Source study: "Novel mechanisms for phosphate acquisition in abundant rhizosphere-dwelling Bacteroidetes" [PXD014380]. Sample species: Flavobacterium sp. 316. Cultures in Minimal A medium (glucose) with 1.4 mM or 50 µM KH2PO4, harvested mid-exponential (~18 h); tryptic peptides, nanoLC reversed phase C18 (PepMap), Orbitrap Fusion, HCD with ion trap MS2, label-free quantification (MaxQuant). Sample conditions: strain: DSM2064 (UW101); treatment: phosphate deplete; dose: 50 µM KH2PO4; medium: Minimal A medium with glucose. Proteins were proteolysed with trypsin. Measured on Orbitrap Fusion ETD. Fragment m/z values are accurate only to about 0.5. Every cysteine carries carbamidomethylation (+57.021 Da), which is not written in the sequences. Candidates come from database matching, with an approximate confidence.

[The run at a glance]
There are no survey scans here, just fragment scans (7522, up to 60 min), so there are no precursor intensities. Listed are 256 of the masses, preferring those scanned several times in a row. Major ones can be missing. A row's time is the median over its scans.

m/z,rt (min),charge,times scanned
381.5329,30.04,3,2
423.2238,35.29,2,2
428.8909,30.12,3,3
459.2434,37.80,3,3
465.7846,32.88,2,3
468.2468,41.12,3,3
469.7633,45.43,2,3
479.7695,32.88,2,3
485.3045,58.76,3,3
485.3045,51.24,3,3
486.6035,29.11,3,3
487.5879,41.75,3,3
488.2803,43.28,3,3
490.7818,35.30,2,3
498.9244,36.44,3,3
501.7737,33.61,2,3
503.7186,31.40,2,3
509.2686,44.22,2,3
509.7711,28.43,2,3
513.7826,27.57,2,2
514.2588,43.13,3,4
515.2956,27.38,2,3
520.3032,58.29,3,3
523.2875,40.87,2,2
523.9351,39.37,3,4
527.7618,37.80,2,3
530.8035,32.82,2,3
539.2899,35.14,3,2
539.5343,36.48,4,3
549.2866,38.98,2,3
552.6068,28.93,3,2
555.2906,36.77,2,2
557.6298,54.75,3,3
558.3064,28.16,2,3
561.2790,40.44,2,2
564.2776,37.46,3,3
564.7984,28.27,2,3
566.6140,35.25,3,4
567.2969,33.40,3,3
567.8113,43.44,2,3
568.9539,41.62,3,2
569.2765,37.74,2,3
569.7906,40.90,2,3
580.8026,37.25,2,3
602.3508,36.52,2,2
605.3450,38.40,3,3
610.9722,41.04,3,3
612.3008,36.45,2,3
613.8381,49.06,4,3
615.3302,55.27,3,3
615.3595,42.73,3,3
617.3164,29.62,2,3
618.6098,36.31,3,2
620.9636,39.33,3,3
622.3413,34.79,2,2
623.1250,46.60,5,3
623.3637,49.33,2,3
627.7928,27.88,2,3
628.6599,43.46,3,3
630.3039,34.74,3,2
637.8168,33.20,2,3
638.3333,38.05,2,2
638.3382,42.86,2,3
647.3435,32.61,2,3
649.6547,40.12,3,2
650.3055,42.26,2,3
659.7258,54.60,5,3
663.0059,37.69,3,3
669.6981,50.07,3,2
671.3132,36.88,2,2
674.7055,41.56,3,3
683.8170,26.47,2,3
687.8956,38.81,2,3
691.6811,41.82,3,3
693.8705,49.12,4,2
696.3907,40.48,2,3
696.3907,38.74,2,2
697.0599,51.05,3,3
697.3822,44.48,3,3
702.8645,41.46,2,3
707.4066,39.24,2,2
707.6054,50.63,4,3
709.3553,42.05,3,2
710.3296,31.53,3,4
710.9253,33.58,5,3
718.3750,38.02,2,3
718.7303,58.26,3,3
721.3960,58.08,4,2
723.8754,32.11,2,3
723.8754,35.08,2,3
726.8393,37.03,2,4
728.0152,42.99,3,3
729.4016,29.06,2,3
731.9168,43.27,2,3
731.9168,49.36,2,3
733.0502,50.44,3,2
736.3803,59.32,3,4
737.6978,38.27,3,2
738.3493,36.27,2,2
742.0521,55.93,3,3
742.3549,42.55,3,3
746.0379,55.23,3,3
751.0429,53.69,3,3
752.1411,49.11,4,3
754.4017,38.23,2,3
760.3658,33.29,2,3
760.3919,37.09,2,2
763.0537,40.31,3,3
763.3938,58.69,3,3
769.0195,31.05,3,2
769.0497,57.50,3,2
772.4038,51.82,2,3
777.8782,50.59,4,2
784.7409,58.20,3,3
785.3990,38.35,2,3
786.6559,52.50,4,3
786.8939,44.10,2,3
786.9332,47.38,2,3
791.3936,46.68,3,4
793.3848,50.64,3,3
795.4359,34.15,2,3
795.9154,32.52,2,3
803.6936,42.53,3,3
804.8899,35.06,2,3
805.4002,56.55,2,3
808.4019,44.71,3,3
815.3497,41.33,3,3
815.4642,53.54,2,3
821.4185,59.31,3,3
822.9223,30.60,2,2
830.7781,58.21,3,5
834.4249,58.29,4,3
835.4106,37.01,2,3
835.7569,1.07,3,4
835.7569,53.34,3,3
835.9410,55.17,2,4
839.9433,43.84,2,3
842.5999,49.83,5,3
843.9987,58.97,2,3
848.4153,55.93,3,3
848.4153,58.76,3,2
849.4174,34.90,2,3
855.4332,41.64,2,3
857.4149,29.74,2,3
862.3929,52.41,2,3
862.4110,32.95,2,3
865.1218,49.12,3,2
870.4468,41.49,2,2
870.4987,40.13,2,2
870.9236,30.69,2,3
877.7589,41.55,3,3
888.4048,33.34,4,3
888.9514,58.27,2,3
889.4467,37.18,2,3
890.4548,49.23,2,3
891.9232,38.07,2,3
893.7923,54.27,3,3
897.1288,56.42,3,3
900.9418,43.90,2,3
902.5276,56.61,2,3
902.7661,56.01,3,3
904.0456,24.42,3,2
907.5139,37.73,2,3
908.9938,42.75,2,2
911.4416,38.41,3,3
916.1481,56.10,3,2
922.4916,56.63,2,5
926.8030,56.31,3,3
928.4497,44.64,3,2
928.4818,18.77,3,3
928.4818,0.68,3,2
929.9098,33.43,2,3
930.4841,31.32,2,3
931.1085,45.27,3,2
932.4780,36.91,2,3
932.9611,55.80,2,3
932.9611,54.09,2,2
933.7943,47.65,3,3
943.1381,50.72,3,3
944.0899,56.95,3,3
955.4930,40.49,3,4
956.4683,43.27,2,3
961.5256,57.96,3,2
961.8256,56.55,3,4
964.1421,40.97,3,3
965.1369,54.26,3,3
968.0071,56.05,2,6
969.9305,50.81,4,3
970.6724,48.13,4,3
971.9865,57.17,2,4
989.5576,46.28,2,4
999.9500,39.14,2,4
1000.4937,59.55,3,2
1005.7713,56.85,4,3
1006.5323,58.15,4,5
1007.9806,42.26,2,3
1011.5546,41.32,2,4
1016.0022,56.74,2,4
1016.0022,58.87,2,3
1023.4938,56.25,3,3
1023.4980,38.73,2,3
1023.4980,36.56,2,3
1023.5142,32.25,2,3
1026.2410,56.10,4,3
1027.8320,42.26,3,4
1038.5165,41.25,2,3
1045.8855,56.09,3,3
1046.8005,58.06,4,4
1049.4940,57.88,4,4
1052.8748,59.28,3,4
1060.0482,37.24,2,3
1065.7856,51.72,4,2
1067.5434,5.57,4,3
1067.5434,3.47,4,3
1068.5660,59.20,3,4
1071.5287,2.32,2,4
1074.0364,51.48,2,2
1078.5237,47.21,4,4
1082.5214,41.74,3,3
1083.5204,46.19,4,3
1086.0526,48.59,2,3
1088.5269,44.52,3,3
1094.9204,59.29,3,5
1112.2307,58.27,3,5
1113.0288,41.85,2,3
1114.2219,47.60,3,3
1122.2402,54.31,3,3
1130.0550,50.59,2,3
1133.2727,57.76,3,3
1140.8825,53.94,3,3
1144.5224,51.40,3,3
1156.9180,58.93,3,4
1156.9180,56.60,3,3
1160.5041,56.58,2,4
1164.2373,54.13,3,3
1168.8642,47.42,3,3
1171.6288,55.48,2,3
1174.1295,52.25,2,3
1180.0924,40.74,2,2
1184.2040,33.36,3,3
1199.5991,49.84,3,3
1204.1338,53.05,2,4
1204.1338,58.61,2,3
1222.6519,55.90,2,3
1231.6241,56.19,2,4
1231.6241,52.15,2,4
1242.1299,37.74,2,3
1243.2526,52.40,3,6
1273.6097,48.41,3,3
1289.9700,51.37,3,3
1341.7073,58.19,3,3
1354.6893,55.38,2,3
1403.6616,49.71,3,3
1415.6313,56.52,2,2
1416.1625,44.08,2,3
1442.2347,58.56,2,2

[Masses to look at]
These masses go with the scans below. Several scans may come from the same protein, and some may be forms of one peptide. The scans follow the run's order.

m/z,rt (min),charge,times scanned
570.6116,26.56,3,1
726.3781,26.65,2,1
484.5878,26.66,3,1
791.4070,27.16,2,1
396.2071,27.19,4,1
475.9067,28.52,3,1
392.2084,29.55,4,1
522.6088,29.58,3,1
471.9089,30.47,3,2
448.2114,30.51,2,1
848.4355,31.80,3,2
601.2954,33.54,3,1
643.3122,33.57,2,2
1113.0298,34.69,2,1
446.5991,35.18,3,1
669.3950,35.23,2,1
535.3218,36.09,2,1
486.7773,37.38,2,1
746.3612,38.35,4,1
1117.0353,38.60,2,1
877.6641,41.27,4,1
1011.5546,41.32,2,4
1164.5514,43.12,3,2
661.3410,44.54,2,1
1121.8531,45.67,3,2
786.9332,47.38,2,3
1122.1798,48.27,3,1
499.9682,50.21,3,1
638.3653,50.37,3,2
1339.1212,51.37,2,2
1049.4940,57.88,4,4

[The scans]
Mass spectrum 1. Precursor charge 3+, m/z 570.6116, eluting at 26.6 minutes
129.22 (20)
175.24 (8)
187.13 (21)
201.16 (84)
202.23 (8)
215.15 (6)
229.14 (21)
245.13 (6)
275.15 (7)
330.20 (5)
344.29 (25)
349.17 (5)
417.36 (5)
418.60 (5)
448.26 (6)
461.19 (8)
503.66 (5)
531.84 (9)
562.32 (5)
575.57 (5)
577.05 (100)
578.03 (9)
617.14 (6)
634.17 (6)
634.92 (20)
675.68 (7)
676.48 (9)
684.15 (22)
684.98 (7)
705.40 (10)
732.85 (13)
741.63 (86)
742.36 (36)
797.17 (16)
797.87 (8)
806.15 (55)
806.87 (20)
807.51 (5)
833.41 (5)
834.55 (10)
Best candidate: VEDVDYRKGSASNNR [high, 99%]
Protein: Lipoprotein (NU08_3932, A0A444VUB9, Flavobacterium anhuiense)
Annotation:
175.24,y1
201.16,a2
229.14,b2
344.29,b3
503.66,b8^2
531.84,b9^2
575.57,b10^2
577.05,y10^2
684.15,y12^2
705.40,y7
741.63,y13^2
797.17,y14-H2O^2
806.15,y14^2
833.41,y8

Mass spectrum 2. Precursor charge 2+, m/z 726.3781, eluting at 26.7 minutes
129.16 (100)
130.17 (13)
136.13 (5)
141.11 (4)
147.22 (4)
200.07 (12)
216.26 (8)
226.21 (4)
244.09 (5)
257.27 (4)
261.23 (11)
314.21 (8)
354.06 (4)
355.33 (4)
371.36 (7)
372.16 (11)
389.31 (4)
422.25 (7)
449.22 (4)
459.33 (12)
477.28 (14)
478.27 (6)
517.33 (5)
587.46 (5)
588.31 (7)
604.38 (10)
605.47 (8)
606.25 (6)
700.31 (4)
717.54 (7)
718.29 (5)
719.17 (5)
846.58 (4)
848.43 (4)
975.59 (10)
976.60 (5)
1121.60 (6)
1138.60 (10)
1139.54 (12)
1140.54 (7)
Best candidate: GGAKYEE(me)VSKQNK [medium, 65%]; something unlisted [very low, 35%]
Protein: Carboxypeptidase Q (NU08_3908, A0A444VUU4, Flavobacterium anhuiense), if the peptide is right
Annotation:
129.16,y1-H2O
136.13,Y immonium
147.22,y1
244.09,y2-NH3
261.23,y2
314.21,b4
371.36,y3-H2O
372.16,y3-NH3
389.31,y3
449.22,a5
459.33,b5-H2O
477.28,b5
517.33,y4
588.31,b6-H2O
604.38,y5
717.54,prec-H2O^2
846.58,y7
848.43,b8
975.59,y8
976.60,y8 isotope
1121.60,y9-NH3
1138.60,y9

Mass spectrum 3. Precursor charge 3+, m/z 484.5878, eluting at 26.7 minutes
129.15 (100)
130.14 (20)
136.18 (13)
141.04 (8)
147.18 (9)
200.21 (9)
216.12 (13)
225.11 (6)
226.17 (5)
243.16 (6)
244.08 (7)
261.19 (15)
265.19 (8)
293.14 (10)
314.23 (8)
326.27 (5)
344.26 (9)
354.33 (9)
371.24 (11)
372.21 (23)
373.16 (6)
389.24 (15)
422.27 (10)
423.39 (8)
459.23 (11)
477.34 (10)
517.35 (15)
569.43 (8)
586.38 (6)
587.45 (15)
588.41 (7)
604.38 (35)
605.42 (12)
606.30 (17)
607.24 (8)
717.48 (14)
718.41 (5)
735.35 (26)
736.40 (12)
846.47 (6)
Best candidate: unknown

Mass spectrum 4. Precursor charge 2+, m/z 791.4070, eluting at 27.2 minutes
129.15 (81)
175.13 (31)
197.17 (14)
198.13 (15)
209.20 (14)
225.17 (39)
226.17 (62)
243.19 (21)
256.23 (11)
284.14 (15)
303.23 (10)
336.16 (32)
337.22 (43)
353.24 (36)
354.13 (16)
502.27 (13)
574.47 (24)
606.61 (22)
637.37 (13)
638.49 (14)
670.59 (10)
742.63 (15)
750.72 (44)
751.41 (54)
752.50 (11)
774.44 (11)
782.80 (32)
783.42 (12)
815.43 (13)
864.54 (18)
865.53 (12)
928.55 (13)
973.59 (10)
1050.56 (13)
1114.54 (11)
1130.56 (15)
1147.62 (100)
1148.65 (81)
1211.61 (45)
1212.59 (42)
Best candidate: QNKPWLNM(ox)NHKR [high, 99%]
Protein: Lipoprotein (NU08_3932, A0A444VUB9, Flavobacterium anhuiense)
Annotation:
175.13,y1
225.17,b2-H2O
226.17,b2-NH3
243.19,b2
303.23,y2
353.24,b3-H2O
606.61,y9^2
637.37,b5-NH3
670.59,y10^2
782.80,prec-H2O^2
815.43,y6
864.54,b7-NH3
865.53,b7-NH3 isotope
928.55,y7
1114.54,y8
1211.61,y9
1212.59,y9 isotope

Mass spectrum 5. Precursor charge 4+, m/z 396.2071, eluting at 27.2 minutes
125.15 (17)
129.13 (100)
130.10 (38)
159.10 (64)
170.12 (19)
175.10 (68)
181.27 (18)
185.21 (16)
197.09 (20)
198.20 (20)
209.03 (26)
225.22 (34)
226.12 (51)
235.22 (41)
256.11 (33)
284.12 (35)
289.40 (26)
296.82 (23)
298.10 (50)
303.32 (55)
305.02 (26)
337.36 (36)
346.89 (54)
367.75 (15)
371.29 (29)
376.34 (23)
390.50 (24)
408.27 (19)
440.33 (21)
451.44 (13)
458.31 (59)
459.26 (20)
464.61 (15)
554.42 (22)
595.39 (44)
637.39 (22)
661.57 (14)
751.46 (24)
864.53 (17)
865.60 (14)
Best candidate: QNKPWLNM(ox)NHKR [high, 99%]
Protein: Lipoprotein (NU08_3932, A0A444VUB9, Flavobacterium anhuiense)
Annotation:
159.10,W immonium
175.10,y1
225.22,b2-H2O
303.32,y2
371.29,b3
408.27,y6^2
440.33,y3
554.42,y4
637.39,b5-NH3

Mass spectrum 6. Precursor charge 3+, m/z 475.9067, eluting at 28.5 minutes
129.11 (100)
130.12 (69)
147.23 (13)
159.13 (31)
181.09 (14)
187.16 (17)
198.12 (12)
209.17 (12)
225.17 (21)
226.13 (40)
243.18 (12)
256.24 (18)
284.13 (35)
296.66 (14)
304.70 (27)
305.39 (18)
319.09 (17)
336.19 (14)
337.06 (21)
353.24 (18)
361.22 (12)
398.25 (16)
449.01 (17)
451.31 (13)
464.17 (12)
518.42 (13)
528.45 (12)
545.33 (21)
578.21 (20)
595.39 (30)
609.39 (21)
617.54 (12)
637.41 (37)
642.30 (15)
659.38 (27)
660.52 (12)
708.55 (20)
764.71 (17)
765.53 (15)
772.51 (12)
Compared with scan 5, the neutral mass is about 156.10 Da lighter. Shifted by that mass: scan 5's y2 to 147.23 (y1 here), y3 to 284.13 (y2 here), y4 to 398.25 (y3 here).
Best candidate: QNKPWLNM(ox)NHK [high, 99%]
Protein: Lipoprotein (NU08_3932, A0A444VUB9, Flavobacterium anhuiense)
Annotation:
129.11,y1-H2O
147.23,y1
159.13,W immonium
225.17,b2-H2O
226.13,b2-NH3
243.18,b2
284.13,y2
353.24,b3-H2O
398.25,y3
451.31,b4-NH3
528.45,y8^2
545.33,y4
659.38,y5
660.52,y5 isotope
772.51,y6

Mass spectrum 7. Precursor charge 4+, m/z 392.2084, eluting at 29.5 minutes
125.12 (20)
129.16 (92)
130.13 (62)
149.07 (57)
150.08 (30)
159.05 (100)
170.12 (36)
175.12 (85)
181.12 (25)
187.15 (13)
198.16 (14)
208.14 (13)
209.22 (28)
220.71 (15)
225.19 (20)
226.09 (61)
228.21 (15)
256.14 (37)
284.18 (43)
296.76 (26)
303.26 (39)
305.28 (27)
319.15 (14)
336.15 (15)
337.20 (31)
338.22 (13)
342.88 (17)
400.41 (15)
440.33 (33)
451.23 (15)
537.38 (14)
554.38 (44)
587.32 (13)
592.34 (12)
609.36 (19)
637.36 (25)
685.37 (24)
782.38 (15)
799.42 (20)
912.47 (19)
Compared with scan 5, this peptide measures about 15.99 Da lighter. Recurring here: scan 5's y1, y2, y3 and y4. Shifted by that mass, divided by the ion's charge: scan 5's y6^2 to 400.41.
Best candidate: QNKPWLNMNHKR [high, 99%]
Protein: Lipoprotein (NU08_3932, A0A444VUB9, Flavobacterium anhuiense)
Annotation:
159.05,W immonium
175.12,y1
220.71,y3^2
225.19,b2-H2O
226.09,b2-NH3
303.26,y2
400.41,y6^2
440.33,y3
451.23,b4-NH3
537.38,y4-NH3
554.38,y4
637.36,b5-NH3
685.37,y5
782.38,y6-NH3
799.42,y6
912.47,y7

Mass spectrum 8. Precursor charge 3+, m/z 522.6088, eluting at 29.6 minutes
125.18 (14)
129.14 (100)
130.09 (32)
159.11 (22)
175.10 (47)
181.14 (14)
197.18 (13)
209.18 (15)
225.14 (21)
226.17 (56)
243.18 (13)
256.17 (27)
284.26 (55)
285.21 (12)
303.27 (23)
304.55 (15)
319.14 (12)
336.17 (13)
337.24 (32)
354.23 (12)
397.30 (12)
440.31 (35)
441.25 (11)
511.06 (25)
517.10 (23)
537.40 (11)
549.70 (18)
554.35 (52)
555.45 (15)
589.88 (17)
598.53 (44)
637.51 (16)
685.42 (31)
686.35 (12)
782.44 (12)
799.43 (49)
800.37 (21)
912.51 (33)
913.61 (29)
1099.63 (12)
The same neutral mass as scan 7, at another charge and at about the same time. Shared peaks include scan 7's y1, y2, y3, y4, y5, y6 and y7.
Best candidate: QNKPWLNMNHKR [high, 99%]
Protein: Lipoprotein (NU08_3932, A0A444VUB9, Flavobacterium anhuiense)
Annotation:
159.11,W immonium
175.10,y1
225.14,b2-H2O
243.18,b2
303.27,y2
354.23,b3-NH3
440.31,y3
537.40,y4-NH3
549.70,y8^2
554.35,y4
555.45,y4 isotope
598.53,y9^2
685.42,y5
686.35,y5 isotope
782.44,y6-NH3
799.43,y6
800.37,y6 isotope
912.51,y7

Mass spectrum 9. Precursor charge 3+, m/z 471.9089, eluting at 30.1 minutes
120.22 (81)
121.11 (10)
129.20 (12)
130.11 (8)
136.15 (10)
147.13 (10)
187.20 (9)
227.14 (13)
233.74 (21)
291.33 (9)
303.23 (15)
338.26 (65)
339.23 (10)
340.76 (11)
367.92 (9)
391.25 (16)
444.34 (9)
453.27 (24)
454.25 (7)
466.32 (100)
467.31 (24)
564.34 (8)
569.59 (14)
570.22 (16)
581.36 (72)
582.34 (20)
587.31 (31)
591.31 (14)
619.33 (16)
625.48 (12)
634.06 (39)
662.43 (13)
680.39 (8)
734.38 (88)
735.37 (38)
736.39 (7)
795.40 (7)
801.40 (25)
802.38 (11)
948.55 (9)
Best candidate: FSRVEDVDYRK [high, 99%]
Protein: Lipoprotein (NU08_3932, A0A444VUB9, Flavobacterium anhuiense)
Annotation:
120.22,F immonium
129.20,y1-H2O
136.15,Y immonium
147.13,y1
233.74,y3^2
291.33,y4^2
303.23,y2
340.76,y5^2
367.92,b6^2
391.25,b3
466.32,y3
467.31,y3 isotope
564.34,y4-NH3
581.36,y4
582.34,y4 isotope
619.33,b5
625.48,b10-H2O^2 or y10-NH3^2
634.06,y10^2
662.43,y5-H2O
680.39,y5
734.38,b6
735.37,b6 isotope
795.40,y6
948.55,b8

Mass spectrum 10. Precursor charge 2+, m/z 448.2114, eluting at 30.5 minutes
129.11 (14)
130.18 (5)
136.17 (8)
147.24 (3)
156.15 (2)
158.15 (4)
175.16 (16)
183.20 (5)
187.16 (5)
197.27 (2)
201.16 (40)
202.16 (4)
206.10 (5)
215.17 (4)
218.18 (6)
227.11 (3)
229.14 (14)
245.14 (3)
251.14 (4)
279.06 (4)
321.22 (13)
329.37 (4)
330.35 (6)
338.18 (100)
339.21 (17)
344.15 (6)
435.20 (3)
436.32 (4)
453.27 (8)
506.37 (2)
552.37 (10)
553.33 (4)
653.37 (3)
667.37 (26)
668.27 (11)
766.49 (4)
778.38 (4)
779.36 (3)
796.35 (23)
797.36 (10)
Relative to scan 1, the neutral mass is about 814.40 Da lighter. Recurring here: scan 1's b2, b3 and y1.
Best candidate: VEDVDYR [high, 99%]
Protein: Lipoprotein (NU08_3932, A0A444VUB9, Flavobacterium anhuiense)
Annotation:
136.17,Y immonium
158.15,y1-NH3
175.16,y1
201.16,a2
229.14,b2
321.22,y2-NH3
338.18,y2
344.15,b3
435.20,y3-H2O
453.27,y3
552.37,y4
553.33,y4 isotope
667.37,y5
668.27,y5 isotope
778.38,y6-H2O
796.35,y6
797.36,y6 isotope

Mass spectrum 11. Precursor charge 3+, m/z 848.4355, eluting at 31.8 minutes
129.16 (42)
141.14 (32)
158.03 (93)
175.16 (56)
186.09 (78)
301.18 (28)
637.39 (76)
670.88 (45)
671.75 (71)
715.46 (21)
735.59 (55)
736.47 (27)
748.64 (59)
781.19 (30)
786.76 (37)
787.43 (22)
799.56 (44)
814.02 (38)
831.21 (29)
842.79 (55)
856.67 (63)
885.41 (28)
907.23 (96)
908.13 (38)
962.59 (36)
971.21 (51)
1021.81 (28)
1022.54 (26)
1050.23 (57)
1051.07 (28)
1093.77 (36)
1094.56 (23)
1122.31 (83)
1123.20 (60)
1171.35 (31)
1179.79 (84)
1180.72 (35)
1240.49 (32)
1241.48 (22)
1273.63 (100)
Best candidate: NADGSGTQTNKEGGQTVIIRNVQR [high, 99%]
Protein: Lipoprotein (NU08_3932, A0A444VUB9, Flavobacterium anhuiense)
Annotation:
158.03,a2
175.16,y1
186.09,b2
301.18,b3
670.88,y12^2
735.59,y13^2
748.64,y21^3
786.76,y22^3
799.56,y14^2
842.79,prec-H2O^3
856.67,y15^2
907.23,y16^2
971.21,y17^2
1021.81,y18^2
1050.23,y19^2
1093.77,y20^2
1122.31,y21^2
1179.79,y22^2

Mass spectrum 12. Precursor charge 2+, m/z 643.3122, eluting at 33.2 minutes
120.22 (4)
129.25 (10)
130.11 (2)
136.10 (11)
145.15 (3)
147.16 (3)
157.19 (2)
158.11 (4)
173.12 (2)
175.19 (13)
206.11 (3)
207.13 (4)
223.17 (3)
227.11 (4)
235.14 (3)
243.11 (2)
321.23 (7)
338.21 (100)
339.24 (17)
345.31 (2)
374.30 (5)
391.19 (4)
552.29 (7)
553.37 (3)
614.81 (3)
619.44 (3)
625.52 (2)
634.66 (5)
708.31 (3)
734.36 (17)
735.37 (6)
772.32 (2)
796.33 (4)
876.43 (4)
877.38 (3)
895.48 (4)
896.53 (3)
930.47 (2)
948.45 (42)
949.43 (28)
Against scan 9, this peptide measures about 128.10 Da lighter. Recurring here: that scan's b3, b5, b6 and b8. Shifted by that mass: that scan's y2 to 175.19 (y1 here), y3 to 338.21 (y2 here), y5 to 552.29 (y4 here).
Best candidate: FSRVEDVDYR [high, 99%]
Protein: Lipoprotein (NU08_3932, A0A444VUB9, Flavobacterium anhuiense)
Annotation:
136.10,Y immonium
157.19,y1-H2O
158.11,y1-NH3
175.19,y1
207.13,a2
235.14,b2
321.23,y2-NH3
338.21,y2
374.30,b3-NH3
391.19,b3
552.29,y4
553.37,y4 isotope
619.44,b5
734.36,b6
735.37,b6 isotope
796.33,y6
895.48,y7
896.53,y7 isotope
930.47,b8-H2O
948.45,b8
949.43,b8 isotope

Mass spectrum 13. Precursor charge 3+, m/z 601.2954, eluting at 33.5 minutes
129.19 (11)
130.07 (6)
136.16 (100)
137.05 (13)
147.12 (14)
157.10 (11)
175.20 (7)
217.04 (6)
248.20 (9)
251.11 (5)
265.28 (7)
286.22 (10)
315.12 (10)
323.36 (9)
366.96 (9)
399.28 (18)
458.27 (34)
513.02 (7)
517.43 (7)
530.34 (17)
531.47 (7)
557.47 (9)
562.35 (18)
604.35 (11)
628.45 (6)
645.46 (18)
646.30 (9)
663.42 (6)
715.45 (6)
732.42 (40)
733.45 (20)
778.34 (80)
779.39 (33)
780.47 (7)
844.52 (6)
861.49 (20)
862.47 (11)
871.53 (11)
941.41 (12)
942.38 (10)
Best candidate: unassigned

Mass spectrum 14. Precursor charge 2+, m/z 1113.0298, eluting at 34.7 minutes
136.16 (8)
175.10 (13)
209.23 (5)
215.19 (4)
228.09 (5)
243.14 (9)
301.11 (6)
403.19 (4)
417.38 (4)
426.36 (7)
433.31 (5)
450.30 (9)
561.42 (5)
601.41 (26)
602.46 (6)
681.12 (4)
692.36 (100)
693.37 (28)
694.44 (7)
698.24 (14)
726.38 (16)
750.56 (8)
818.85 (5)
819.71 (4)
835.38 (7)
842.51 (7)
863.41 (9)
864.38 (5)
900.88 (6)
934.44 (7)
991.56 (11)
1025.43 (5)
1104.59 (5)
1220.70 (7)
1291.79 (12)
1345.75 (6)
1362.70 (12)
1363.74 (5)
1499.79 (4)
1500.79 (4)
Best candidate: YFDYHHAANDKFDAINKR [high, 99%]
Protein: Carboxypeptidase Q (NU08_3908, A0A444VUU4, Flavobacterium anhuiense)
Annotation:
175.10,y1
417.38,y3
426.36,b3
561.42,a4
601.41,y5
602.46,y5 isotope
698.24,a5
726.38,b5
750.56,y13^2
818.85,y14^2
835.38,a6
863.41,b6 or y7
934.44,b7
991.56,y8
1220.70,y10
1291.79,y11
1362.70,y12 or b11
1499.79,y13
1500.79,y13 isotope

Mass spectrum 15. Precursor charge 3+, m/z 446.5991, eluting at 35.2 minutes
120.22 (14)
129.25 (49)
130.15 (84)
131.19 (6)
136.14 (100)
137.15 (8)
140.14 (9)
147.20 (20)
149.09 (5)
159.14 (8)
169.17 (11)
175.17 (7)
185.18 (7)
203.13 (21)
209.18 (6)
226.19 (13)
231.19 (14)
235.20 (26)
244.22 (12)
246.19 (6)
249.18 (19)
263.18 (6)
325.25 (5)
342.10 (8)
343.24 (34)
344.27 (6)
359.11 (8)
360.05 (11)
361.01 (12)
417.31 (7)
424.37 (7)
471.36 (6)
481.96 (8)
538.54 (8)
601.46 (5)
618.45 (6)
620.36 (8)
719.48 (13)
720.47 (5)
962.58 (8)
Best candidate: VYLDKTFKPVK [high, 99%]
Protein: Lipoprotein (NU08_3932, A0A444VUB9, Flavobacterium anhuiense)
Annotation:
120.22,F immonium
129.25,y1-H2O
130.15,y1-NH3
136.14,Y immonium
147.20,y1
235.20,a2
246.19,y2
263.18,b2
325.25,y3-H2O
343.24,y3
360.05,y6^2
361.01,b6^2
424.37,y7^2
471.36,y4
481.96,y8^2
538.54,y9^2
618.45,y5
719.48,y6
962.58,y8

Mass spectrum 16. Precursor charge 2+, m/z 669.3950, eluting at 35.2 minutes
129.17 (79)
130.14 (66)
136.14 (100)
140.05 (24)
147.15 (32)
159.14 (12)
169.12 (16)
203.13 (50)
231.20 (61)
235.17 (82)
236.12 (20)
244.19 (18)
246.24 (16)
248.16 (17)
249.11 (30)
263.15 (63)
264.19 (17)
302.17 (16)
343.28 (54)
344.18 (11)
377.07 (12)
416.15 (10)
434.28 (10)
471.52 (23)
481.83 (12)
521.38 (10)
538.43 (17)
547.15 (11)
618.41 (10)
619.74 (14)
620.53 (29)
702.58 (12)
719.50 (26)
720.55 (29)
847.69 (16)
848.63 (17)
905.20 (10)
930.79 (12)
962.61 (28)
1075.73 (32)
Same neutral mass as scan 15, at another charge and at about the same time. Shared peaks include that scan's y1, y2, y3, y4, y5, y6, y8 and y8^2.
Best candidate: VYLDKTFKPVK [high, 99%]
Protein: Lipoprotein (NU08_3932, A0A444VUB9, Flavobacterium anhuiense)
Annotation:
129.17,y1-H2O
136.14,Y immonium
147.15,y1
235.17,a2
246.24,y2
263.15,b2
343.28,y3
434.28,b7^2
471.52,y4
481.83,y8^2
618.41,y5
719.50,y6
720.55,b6
847.69,y7
962.61,y8
1075.73,y9

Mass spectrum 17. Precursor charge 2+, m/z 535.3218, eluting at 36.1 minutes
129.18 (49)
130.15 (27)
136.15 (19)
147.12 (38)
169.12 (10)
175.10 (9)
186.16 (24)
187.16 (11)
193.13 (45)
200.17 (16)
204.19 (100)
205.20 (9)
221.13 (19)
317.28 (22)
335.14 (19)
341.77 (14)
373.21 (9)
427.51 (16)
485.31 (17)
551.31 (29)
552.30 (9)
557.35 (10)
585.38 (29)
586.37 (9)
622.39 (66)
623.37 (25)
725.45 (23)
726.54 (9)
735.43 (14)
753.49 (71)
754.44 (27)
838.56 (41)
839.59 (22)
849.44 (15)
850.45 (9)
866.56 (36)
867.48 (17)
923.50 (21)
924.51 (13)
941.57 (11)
Best candidate: TDRVLPALGK [high, 99%]
Protein: Lipoprotein (NU08_3932, A0A444VUB9, Flavobacterium anhuiense)
Annotation:
129.18,y1-H2O
147.12,y1
186.16,y2-H2O
204.19,y2
317.28,y3
341.77,b6^2
373.21,b3
427.51,y8^2
485.31,y5
557.35,a5
585.38,b5
586.37,b5 isotope
725.45,a7
735.43,b7-H2O
753.49,b7
754.44,b7 isotope
849.44,b8-NH3
850.45,b8-NH3 isotope
866.56,b8
867.48,b8 isotope
923.50,b9
924.51,b9 isotope

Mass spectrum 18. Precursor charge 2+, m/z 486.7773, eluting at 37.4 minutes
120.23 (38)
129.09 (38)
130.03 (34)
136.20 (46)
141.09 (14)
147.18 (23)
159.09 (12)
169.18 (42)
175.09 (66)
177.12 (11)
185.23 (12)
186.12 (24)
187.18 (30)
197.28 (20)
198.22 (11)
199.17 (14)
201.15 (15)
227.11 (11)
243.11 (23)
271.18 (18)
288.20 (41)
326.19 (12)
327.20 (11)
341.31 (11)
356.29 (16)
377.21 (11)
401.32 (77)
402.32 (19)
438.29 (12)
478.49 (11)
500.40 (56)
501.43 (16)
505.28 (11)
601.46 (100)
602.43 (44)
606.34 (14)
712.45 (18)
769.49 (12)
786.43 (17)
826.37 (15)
Best candidate: EGGQTVIIR [high, 99%]
Protein: Lipoprotein (NU08_3932, A0A444VUB9, Flavobacterium anhuiense)
Annotation:
159.09,a2
169.18,b2-H2O
175.09,y1
187.18,b2
271.18,y2-NH3
288.20,y2
401.32,y3
402.32,y3 isotope
500.40,y4
501.43,y4 isotope
601.46,y5
602.43,y5 isotope
712.45,y6-NH3
769.49,y7-NH3
786.43,y7

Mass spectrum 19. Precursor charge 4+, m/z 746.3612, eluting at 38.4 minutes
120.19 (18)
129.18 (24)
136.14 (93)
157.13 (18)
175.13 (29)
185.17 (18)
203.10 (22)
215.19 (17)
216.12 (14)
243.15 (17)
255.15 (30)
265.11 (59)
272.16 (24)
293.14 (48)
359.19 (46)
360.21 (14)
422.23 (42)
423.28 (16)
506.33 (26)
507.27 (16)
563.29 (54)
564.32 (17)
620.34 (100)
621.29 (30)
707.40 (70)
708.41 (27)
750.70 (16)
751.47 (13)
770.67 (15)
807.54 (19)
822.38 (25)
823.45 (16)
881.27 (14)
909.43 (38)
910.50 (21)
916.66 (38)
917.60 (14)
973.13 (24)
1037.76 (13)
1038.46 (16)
Best candidate: YEEVSKQNKE(me)NHIFALESDSGGFSPR [low, 50%]; YEEVSKQNK(me)ENHIFALESDSGGFSPR [very low, 25%]; YEEVSK(me)QNKENHIFALESDSGGFSPR [very low, 5%]; something unlisted [very low, 20%]
Protein: Carboxypeptidase Q (NU08_3908, A0A444VUU4, Flavobacterium anhuiense)
Annotation (best match):
120.19,F immonium
136.14,Y immonium
157.13,y1-H2O
175.13,y1
255.15,y2-NH3
265.11,a2
272.16,y2
293.14,b2
359.19,y3
360.21,y3 isotope
422.23,b3
423.28,b3 isotope
506.33,y4
563.29,y5
564.32,y5 isotope
620.34,y6
621.29,y6 isotope
707.40,y7
807.54,b13^2
822.38,y8
823.45,y8 isotope
881.27,b14^2
909.43,y9
910.50,y9 isotope
916.66,b15^2
973.13,b16^2
1037.76,b17^2
1038.46,y10

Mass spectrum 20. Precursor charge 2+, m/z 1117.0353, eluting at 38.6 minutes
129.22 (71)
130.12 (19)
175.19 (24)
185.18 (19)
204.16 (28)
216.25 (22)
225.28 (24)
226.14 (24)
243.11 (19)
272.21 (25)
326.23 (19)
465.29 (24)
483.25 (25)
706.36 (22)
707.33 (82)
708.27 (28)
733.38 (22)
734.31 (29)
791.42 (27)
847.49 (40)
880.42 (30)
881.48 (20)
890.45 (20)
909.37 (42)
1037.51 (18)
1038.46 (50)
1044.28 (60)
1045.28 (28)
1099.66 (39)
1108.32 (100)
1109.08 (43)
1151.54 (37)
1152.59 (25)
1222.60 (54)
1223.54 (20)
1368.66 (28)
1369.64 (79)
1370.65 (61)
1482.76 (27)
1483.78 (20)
Best candidate: QNKENHIFALESDSGGFSPR [high, 99%]
Protein: Carboxypeptidase Q (NU08_3908, A0A444VUU4, Flavobacterium anhuiense)
Annotation:
175.19,y1
243.11,b2
272.21,y2
483.25,b4-NH3
706.36,b12^2
707.33,y7
708.27,y7 isotope
733.38,b6-H2O
734.31,b6-NH3
847.49,b7-NH3
909.37,y9
1038.46,y10
1108.32,prec-H2O^2
1151.54,y11
1152.59,y11 isotope
1222.60,y12
1223.54,y12 isotope
1369.64,y13
1370.65,y13 isotope
1482.76,y14
1483.78,y14 isotope

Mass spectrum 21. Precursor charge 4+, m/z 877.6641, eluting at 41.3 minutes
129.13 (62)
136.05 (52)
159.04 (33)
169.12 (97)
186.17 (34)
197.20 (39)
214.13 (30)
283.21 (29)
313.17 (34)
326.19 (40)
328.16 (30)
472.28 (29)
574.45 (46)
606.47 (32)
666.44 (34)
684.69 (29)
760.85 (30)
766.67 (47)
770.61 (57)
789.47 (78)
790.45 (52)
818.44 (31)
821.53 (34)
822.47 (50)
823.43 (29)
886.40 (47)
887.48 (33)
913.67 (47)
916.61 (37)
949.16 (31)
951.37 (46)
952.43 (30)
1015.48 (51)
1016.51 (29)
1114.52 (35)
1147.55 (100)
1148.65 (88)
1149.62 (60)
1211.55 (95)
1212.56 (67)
Best candidate: KGSASNNREIYFTATGQATNNAPVEGYTM(ox)WGR [fairly high, 90%]
Protein: Lipoprotein (NU08_3932, A0A444VUB9, Flavobacterium anhuiense)
Annotation:
136.05,Y immonium
159.04,W immonium
169.12,b2-NH3
186.17,b2
214.13,y2-H2O
283.21,y4^2
326.19,b4-H2O
606.47,y10^2
666.44,y5
684.69,b12^2
766.67,b22^3
770.61,b14^2
886.40,y7
887.48,y7 isotope
913.67,b17^2
949.16,b18^2
1015.48,y8
1016.51,y8 isotope
1114.52,y9
1211.55,y10
1212.56,y10 isotope

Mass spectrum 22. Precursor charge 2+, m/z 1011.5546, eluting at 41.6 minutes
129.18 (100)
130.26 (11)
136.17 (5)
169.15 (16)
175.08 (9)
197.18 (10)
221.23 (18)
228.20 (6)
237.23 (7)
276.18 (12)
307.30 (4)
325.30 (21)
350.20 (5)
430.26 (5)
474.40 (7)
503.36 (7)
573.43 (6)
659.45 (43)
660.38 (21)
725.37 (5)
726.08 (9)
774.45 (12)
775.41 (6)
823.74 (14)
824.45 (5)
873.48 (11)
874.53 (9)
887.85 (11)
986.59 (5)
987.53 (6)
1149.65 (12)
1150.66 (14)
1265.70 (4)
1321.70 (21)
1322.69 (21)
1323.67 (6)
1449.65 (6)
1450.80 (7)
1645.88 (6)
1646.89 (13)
Best candidate: TFKPVKGDYIVDGVGGLTR [high, 99%]
Protein: Lipoprotein (NU08_3932, A0A444VUB9, Flavobacterium anhuiense)
Annotation:
136.17,Y immonium
175.08,y1
221.23,a2
276.18,y2
474.40,b4
503.36,y5
573.43,b5
659.45,y7
660.38,y7 isotope
725.37,y14^2
774.45,y8
775.41,y8 isotope
823.74,y16^2
873.48,b8 or y9
887.85,y17^2
986.59,y10
1149.65,y11 or b10
1321.70,y13
1322.69,y13 isotope
1449.65,y14
1645.88,y16

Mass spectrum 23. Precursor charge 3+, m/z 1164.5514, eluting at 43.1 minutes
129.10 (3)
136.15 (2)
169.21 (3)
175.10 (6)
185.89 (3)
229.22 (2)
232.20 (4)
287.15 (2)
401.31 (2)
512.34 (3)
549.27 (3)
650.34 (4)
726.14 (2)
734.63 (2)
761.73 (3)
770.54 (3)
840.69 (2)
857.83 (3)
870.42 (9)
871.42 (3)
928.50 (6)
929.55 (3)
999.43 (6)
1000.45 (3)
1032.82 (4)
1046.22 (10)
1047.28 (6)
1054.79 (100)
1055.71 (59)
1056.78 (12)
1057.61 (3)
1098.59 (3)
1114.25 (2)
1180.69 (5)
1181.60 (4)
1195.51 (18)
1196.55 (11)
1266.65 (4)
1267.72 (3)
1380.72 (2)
Relative to scan 21, this peptide measures about 15.99 Da lighter. The peaks in common include that scan's b14^2. Moved by the same mass: scan 21's y5 to 650.34, y7 to 870.42, y8 to 999.43, y9 to 1098.59, y10 to 1195.51.
Best candidate: KGSASNNREIYFTATGQATNNAPVEGYTMWGR [fairly high, 90%]
Protein: Lipoprotein (NU08_3932, A0A444VUB9, Flavobacterium anhuiense)
Annotation:
136.15,Y immonium
169.21,b2-NH3
175.10,y1
232.20,y2
401.31,y3-NH3
549.27,y4
650.34,y5
770.54,b14^2
870.42,y7
871.42,y7 isotope
999.43,y8
1000.45,y8 isotope
1054.79,y20-NH3^2
1057.61,b10
1098.59,y9
1195.51,y10
1196.55,y10 isotope
1266.65,y11
1267.72,y11 isotope
1380.72,y12

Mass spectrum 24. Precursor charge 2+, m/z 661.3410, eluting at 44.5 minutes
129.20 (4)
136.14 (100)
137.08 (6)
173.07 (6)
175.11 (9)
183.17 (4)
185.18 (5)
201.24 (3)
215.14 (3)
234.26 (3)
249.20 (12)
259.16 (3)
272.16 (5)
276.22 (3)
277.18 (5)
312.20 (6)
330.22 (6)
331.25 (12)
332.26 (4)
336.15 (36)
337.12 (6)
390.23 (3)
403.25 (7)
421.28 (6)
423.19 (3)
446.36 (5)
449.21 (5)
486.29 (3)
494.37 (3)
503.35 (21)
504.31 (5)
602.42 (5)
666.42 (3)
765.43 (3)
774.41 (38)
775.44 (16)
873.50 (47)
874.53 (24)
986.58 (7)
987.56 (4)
Against scan 22, this peptide measures about 700.43 Da lighter. Shared peaks include that scan's y1, y2, y5, y8 and y10.
Best candidate: GDYIVDGVGGLTR [high, 99%]
Protein: Lipoprotein (NU08_3932, A0A444VUB9, Flavobacterium anhuiense)
Annotation:
136.14,Y immonium
173.07,b2
175.11,y1
259.16,y2-NH3
276.22,y2
330.22,y7^2
336.15,b3
421.28,a4
446.36,y4
449.21,b4
486.29,y5-NH3
503.35,y5
504.31,y5 isotope
602.42,y6
774.41,y8
775.44,y8 isotope
873.50,y9
874.53,y9 isotope
986.58,y10
987.56,y10 isotope

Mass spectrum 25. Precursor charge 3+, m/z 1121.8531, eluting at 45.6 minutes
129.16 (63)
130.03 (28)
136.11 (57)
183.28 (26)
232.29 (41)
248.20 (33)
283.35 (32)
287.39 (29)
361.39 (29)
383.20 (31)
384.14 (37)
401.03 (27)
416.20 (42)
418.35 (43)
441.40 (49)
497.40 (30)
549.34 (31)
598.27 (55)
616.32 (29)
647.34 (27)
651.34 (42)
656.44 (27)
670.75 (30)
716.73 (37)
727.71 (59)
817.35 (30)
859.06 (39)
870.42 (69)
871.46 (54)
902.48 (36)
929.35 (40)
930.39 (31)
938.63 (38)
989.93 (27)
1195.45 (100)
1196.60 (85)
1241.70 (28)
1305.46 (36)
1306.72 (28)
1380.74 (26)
Compared with scan 23, this peptide measures about 128.09 Da lighter. Shared peaks include that scan's y2, y4, y7, y10 and y12. Shifted by that mass: scan 23's b10 to 929.35 (b9 here).
Best candidate: GSASNNREIYFTATGQATNNAPVEGYTMWGR [fairly high, 90%]
Protein: Lipoprotein (NU08_3932, A0A444VUB9, Flavobacterium anhuiense)
Annotation:
136.11,Y immonium
232.29,y2
418.35,y3
549.34,y4
670.75,b12^2
870.42,y7
929.35,b9
1195.45,y10
1196.60,y10 isotope
1380.74,y12

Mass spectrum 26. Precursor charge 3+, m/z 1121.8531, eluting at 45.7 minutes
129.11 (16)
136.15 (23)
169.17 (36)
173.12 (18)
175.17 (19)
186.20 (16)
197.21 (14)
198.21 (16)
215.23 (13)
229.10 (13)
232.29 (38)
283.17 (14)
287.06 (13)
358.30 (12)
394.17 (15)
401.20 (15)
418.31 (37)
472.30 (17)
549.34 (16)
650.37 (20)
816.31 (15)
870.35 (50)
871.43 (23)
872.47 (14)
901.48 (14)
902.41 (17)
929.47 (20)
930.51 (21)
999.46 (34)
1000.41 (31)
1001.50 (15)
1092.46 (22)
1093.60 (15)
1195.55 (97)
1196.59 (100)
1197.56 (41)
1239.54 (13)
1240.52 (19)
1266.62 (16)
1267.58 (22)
Same precursor as scan 25 and at about the same time. The peaks in common include that scan's b9, y2, y3, y4, y7 and y10.
Best candidate: GSASNNREIYFTATGQATNNAPVEGYTMWGR [fairly high, 90%]
Protein: Lipoprotein (NU08_3932, A0A444VUB9, Flavobacterium anhuiense)
Annotation:
136.15,Y immonium
175.17,y1
198.21,b3-H2O
215.23,y2-NH3
232.29,y2
401.20,y3-NH3
418.31,y3
549.34,y4
650.37,y5
816.31,b8
870.35,y7
871.43,y7 isotope
901.48,a9
929.47,b9
999.46,y8
1092.46,b10
1093.60,b10 isotope
1195.55,y10
1239.54,b11
1266.62,y11
1267.58,b25-NH3^2 or b25-H2O^2

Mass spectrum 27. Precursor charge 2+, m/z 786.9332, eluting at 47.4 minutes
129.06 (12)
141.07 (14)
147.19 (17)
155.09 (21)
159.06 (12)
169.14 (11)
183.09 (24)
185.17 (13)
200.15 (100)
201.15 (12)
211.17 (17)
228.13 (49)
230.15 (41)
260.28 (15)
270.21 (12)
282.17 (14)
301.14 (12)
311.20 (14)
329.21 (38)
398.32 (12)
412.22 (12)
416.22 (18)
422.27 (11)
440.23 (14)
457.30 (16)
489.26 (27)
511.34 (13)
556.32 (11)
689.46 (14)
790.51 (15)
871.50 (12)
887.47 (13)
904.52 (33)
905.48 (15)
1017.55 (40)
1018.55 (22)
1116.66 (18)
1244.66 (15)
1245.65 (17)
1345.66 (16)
Best candidate: NLTGAVINTTVNDLK [high, 99%]
Protein: Lipoprotein (NU08_3932, A0A444VUB9, Flavobacterium anhuiense)
Annotation:
129.06,y1-H2O
147.19,y1
200.15,a2
211.17,b2-NH3
228.13,b2
260.28,y2
301.14,a3
311.20,b3-H2O
329.21,b3
440.23,b5-NH3
457.30,b5
489.26,y4
556.32,b6
689.46,y6
790.51,y7
887.47,y8-NH3
904.52,y8
905.48,y8 isotope
1017.55,y9
1018.55,y9 isotope
1116.66,y10
1244.66,y12
1345.66,y13

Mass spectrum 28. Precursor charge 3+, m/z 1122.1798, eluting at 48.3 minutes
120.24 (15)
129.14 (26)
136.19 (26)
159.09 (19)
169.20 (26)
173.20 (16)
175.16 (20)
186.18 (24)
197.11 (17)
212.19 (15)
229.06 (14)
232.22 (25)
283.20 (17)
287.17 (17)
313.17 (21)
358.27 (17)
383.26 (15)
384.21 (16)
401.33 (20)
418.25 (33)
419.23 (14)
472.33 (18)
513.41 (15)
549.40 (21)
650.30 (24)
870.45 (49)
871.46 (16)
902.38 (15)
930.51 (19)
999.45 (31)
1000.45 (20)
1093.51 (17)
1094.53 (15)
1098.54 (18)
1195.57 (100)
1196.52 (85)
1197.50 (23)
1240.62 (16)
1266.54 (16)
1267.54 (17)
Best candidate: GSASNN(deam)REIYFTATGQATNNAPVEGYTMWGR [low, 45%]; GSASN(deam)NREIYFTATGQATNNAPVEGYTMWGR [very low, 35%]; something unlisted [very low, 20%]
Protein: Lipoprotein (NU08_3932, A0A444VUB9, Flavobacterium anhuiense), if the peptide is right
Annotation (best match):
120.24,F immonium
136.19,Y immonium
159.09,W immonium
175.16,y1
232.22,y2
418.25,y3
549.40,y4
650.30,y5
870.45,y7
871.46,y7 isotope
930.51,b9
999.45,y8
1000.45,y8 isotope
1093.51,b10
1094.53,b10 isotope
1098.54,y9
1195.57,y10
1196.52,y10 isotope
1240.62,b11
1266.54,y11
1267.54,b25-H2O^2

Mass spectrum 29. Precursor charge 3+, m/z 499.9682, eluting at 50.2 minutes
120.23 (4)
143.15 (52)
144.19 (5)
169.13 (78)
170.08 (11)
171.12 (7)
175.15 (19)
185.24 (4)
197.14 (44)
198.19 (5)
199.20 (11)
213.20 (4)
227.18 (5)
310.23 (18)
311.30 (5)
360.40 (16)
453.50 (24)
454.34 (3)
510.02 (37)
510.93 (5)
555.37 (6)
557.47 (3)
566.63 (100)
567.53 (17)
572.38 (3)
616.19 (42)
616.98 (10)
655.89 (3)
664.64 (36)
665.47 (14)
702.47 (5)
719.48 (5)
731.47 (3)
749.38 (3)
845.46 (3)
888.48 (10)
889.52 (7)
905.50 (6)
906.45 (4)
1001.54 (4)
Best candidate: GIPVLLGEFGAIRR [high, 99%]
Protein: Putative endoglucanase/xyloglucanase (NU08_1757, A0A444W0R1, Flavobacterium anhuiense)
Annotation:
120.23,F immonium
143.15,a2
175.15,y1
360.40,y6^2
453.50,y8^2
510.02,y9^2
555.37,y5-NH3
557.47,y10-H2O^2
566.63,y10^2
572.38,y5
616.19,y11^2
664.64,y12^2
702.47,y6-NH3
719.48,y6
888.48,y8-NH3
889.52,y8-NH3 isotope
905.50,y8
906.45,y8 isotope
1001.54,y9-NH3

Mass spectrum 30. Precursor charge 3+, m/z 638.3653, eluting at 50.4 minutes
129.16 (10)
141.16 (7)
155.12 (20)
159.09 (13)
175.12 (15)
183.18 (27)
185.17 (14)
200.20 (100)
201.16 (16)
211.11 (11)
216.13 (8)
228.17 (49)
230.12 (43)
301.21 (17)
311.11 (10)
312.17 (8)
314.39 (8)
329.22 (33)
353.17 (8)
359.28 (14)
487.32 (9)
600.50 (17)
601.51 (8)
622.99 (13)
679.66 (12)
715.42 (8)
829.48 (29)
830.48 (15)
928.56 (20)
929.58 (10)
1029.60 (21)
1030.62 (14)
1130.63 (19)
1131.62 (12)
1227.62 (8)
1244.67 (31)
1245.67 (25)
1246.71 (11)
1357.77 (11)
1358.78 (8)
Against scan 27, the neutral mass is about 340.22 Da heavier. The peaks in common include scan 27's b2 and b3. Moved by the same mass: scan 27's y1 to 487.32 (y4 here), y2 to 600.50 (y5 here), y4 to 829.48 (y7 here), y6 to 1029.60 (y9 here), y7 to 1130.63 (y10 here).
Best candidate: NLTGAVINTTVNDLKAIR [high, 99%]
Protein: Lipoprotein (NU08_3932, A0A444VUB9, Flavobacterium anhuiense)
Annotation:
175.12,y1
200.20,a2
211.11,b2-NH3
228.17,b2
301.21,a3
311.11,b3-H2O
329.22,b3
359.28,y3
487.32,y4
600.50,y5
601.51,y5 isotope
622.99,y11^2
679.66,y12^2
715.42,y6
829.48,y7
830.48,y7 isotope
928.56,y8
929.58,y8 isotope
1029.60,y9
1030.62,y9 isotope
1130.63,y10
1131.62,y10 isotope
1227.62,y11-NH3
1244.67,y11
1245.67,y11 isotope
1357.77,y12
1358.78,y12 isotope

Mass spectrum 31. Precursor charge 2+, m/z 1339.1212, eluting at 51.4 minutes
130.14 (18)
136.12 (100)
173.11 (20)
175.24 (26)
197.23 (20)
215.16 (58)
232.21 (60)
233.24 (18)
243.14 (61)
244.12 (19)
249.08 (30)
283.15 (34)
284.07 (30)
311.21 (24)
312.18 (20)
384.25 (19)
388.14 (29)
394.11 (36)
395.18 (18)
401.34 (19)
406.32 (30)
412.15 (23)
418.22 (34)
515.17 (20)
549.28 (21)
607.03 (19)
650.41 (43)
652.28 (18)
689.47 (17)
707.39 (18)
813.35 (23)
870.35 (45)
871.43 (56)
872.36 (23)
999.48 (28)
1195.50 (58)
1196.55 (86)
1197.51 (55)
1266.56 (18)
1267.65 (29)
Relative to scan 25, the neutral mass is about 686.31 Da lighter. Recurring here: scan 25's y2, y3, y4, y7 and y10. Moved by the same mass: scan 25's b9 to 243.14 (b2 here).
Best candidate: EIYFTATGQATNNAPVEGYTMWGR [high, 99%]
Protein: Lipoprotein (NU08_3932, A0A444VUB9, Flavobacterium anhuiense)
Annotation:
136.12,Y immonium
175.24,y1
215.16,a2
232.21,y2
243.14,b2
388.14,b3-H2O
401.34,y3-NH3
406.32,b3
418.22,y3
549.28,y4
650.41,y5
707.39,b6-H2O
813.35,y6
870.35,y7
999.48,y8
1195.50,y10
1266.56,y11

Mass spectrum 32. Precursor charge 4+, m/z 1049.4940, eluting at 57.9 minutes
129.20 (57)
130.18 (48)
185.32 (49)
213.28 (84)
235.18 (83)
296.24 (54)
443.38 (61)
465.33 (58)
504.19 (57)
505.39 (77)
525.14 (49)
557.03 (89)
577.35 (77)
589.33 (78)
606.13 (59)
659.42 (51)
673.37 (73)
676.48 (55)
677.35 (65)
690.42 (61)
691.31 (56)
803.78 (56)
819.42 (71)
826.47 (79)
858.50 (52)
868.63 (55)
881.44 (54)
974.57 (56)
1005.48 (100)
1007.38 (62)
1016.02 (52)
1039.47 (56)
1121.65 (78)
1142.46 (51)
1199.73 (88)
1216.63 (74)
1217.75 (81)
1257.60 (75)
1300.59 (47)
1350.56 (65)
Best candidate: FGSWEFGAMQDISDIIGVPDTFTVN(deam)IHPHTWQSDAFK [low, 50%]; something unlisted [low, 50%]
Protein: Lipoprotein (NU08_3932, A0A444VUB9, Flavobacterium anhuiense), if the peptide is right
Annotation:
129.20,y1-H2O
881.44,y7
1121.65,y19^2
1199.73,y21^2
1216.63,y10

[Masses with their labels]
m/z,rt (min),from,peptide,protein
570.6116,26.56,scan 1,VEDVDYRKGSASNNR,Lipoprotein (A0A444VUB9)
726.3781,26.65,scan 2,GGAKYEE(me)VSKQNK (uncertain),"Carboxypeptidase Q (A0A444VUU4), if the peptide is right"
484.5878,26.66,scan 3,unknown,-
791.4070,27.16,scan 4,QNKPWLNM(ox)NHKR,Lipoprotein (A0A444VUB9)
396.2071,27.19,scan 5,QNKPWLNM(ox)NHKR,Lipoprotein (A0A444VUB9)
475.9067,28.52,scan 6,QNKPWLNM(ox)NHK,Lipoprotein (A0A444VUB9)
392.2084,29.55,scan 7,QNKPWLNMNHKR,Lipoprotein (A0A444VUB9)
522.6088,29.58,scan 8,QNKPWLNMNHKR,Lipoprotein (A0A444VUB9)
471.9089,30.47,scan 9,FSRVEDVDYRK,Lipoprotein (A0A444VUB9)
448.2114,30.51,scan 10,VEDVDYR,Lipoprotein (A0A444VUB9)
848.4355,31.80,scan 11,NADGSGTQTNKEGGQTVIIRNVQR,Lipoprotein (A0A444VUB9)
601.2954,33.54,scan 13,unknown,-
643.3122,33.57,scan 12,FSRVEDVDYR,Lipoprotein (A0A444VUB9)
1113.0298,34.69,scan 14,YFDYHHAANDKFDAINKR,Carboxypeptidase Q (A0A444VUU4)
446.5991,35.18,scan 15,VYLDKTFKPVK,Lipoprotein (A0A444VUB9)
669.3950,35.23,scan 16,VYLDKTFKPVK,Lipoprotein (A0A444VUB9)
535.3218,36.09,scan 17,TDRVLPALGK,Lipoprotein (A0A444VUB9)
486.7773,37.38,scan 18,EGGQTVIIR,Lipoprotein (A0A444VUB9)
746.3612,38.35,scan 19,YEEVSKQNKE(me)NHIFALESDSGGFSPR (site uncertain),Carboxypeptidase Q (A0A444VUU4)
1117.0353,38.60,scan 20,QNKENHIFALESDSGGFSPR,Carboxypeptidase Q (A0A444VUU4)
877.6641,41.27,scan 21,KGSASNNREIYFTATGQATNNAPVEGYTM(ox)WGR,Lipoprotein (A0A444VUB9)
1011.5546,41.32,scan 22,TFKPVKGDYIVDGVGGLTR,Lipoprotein (A0A444VUB9)
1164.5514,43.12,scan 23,KGSASNNREIYFTATGQATNNAPVEGYTMWGR,Lipoprotein (A0A444VUB9)
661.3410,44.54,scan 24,GDYIVDGVGGLTR,Lipoprotein (A0A444VUB9)
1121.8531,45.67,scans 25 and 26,GSASNNREIYFTATGQATNNAPVEGYTMWGR,Lipoprotein (A0A444VUB9)
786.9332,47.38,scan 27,NLTGAVINTTVNDLK,Lipoprotein (A0A444VUB9)
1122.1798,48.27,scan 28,GSASNN(deam)REIYFTATGQATNNAPVEGYTMWGR (only a guess),"Lipoprotein (A0A444VUB9), if the peptide is right"
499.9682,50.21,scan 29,GIPVLLGEFGAIRR,Putative endoglucanase/xyloglucanase (A0A444W0R1)
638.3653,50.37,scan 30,NLTGAVINTTVNDLKAIR,Lipoprotein (A0A444VUB9)
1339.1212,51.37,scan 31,EIYFTATGQATNNAPVEGYTMWGR,Lipoprotein (A0A444VUB9)
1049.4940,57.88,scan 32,FGSWEFGAMQDISDIIGVPDTFTVN(deam)IHPHTWQSDAFK (only a guess),"Lipoprotein (A0A444VUB9), if the peptide is right"

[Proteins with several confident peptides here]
- Scans 1, 4, 5, 6, 7, 8, 9, 10, 11, 12, 15, 16, 17, 18, 21, 22, 23, 24, 25, 26, 27, 30 and 31: 17 peptides of Lipoprotein (NU08_3932, A0A444VUB9, Flavobacterium anhuiense). These scans cover residues 111-134, 179-188, 274-333, 404-415 and 469-492 of its 492 residues. Scans 28 and 32 may belong here too.
- Scans 14, 19 and 20: 3 peptides of Carboxypeptidase Q (NU08_3908, A0A444VUU4, Flavobacterium anhuiense). These scans cover residues 336-361 and 419-436 of its 463 residues. Scan 2 may belong here too.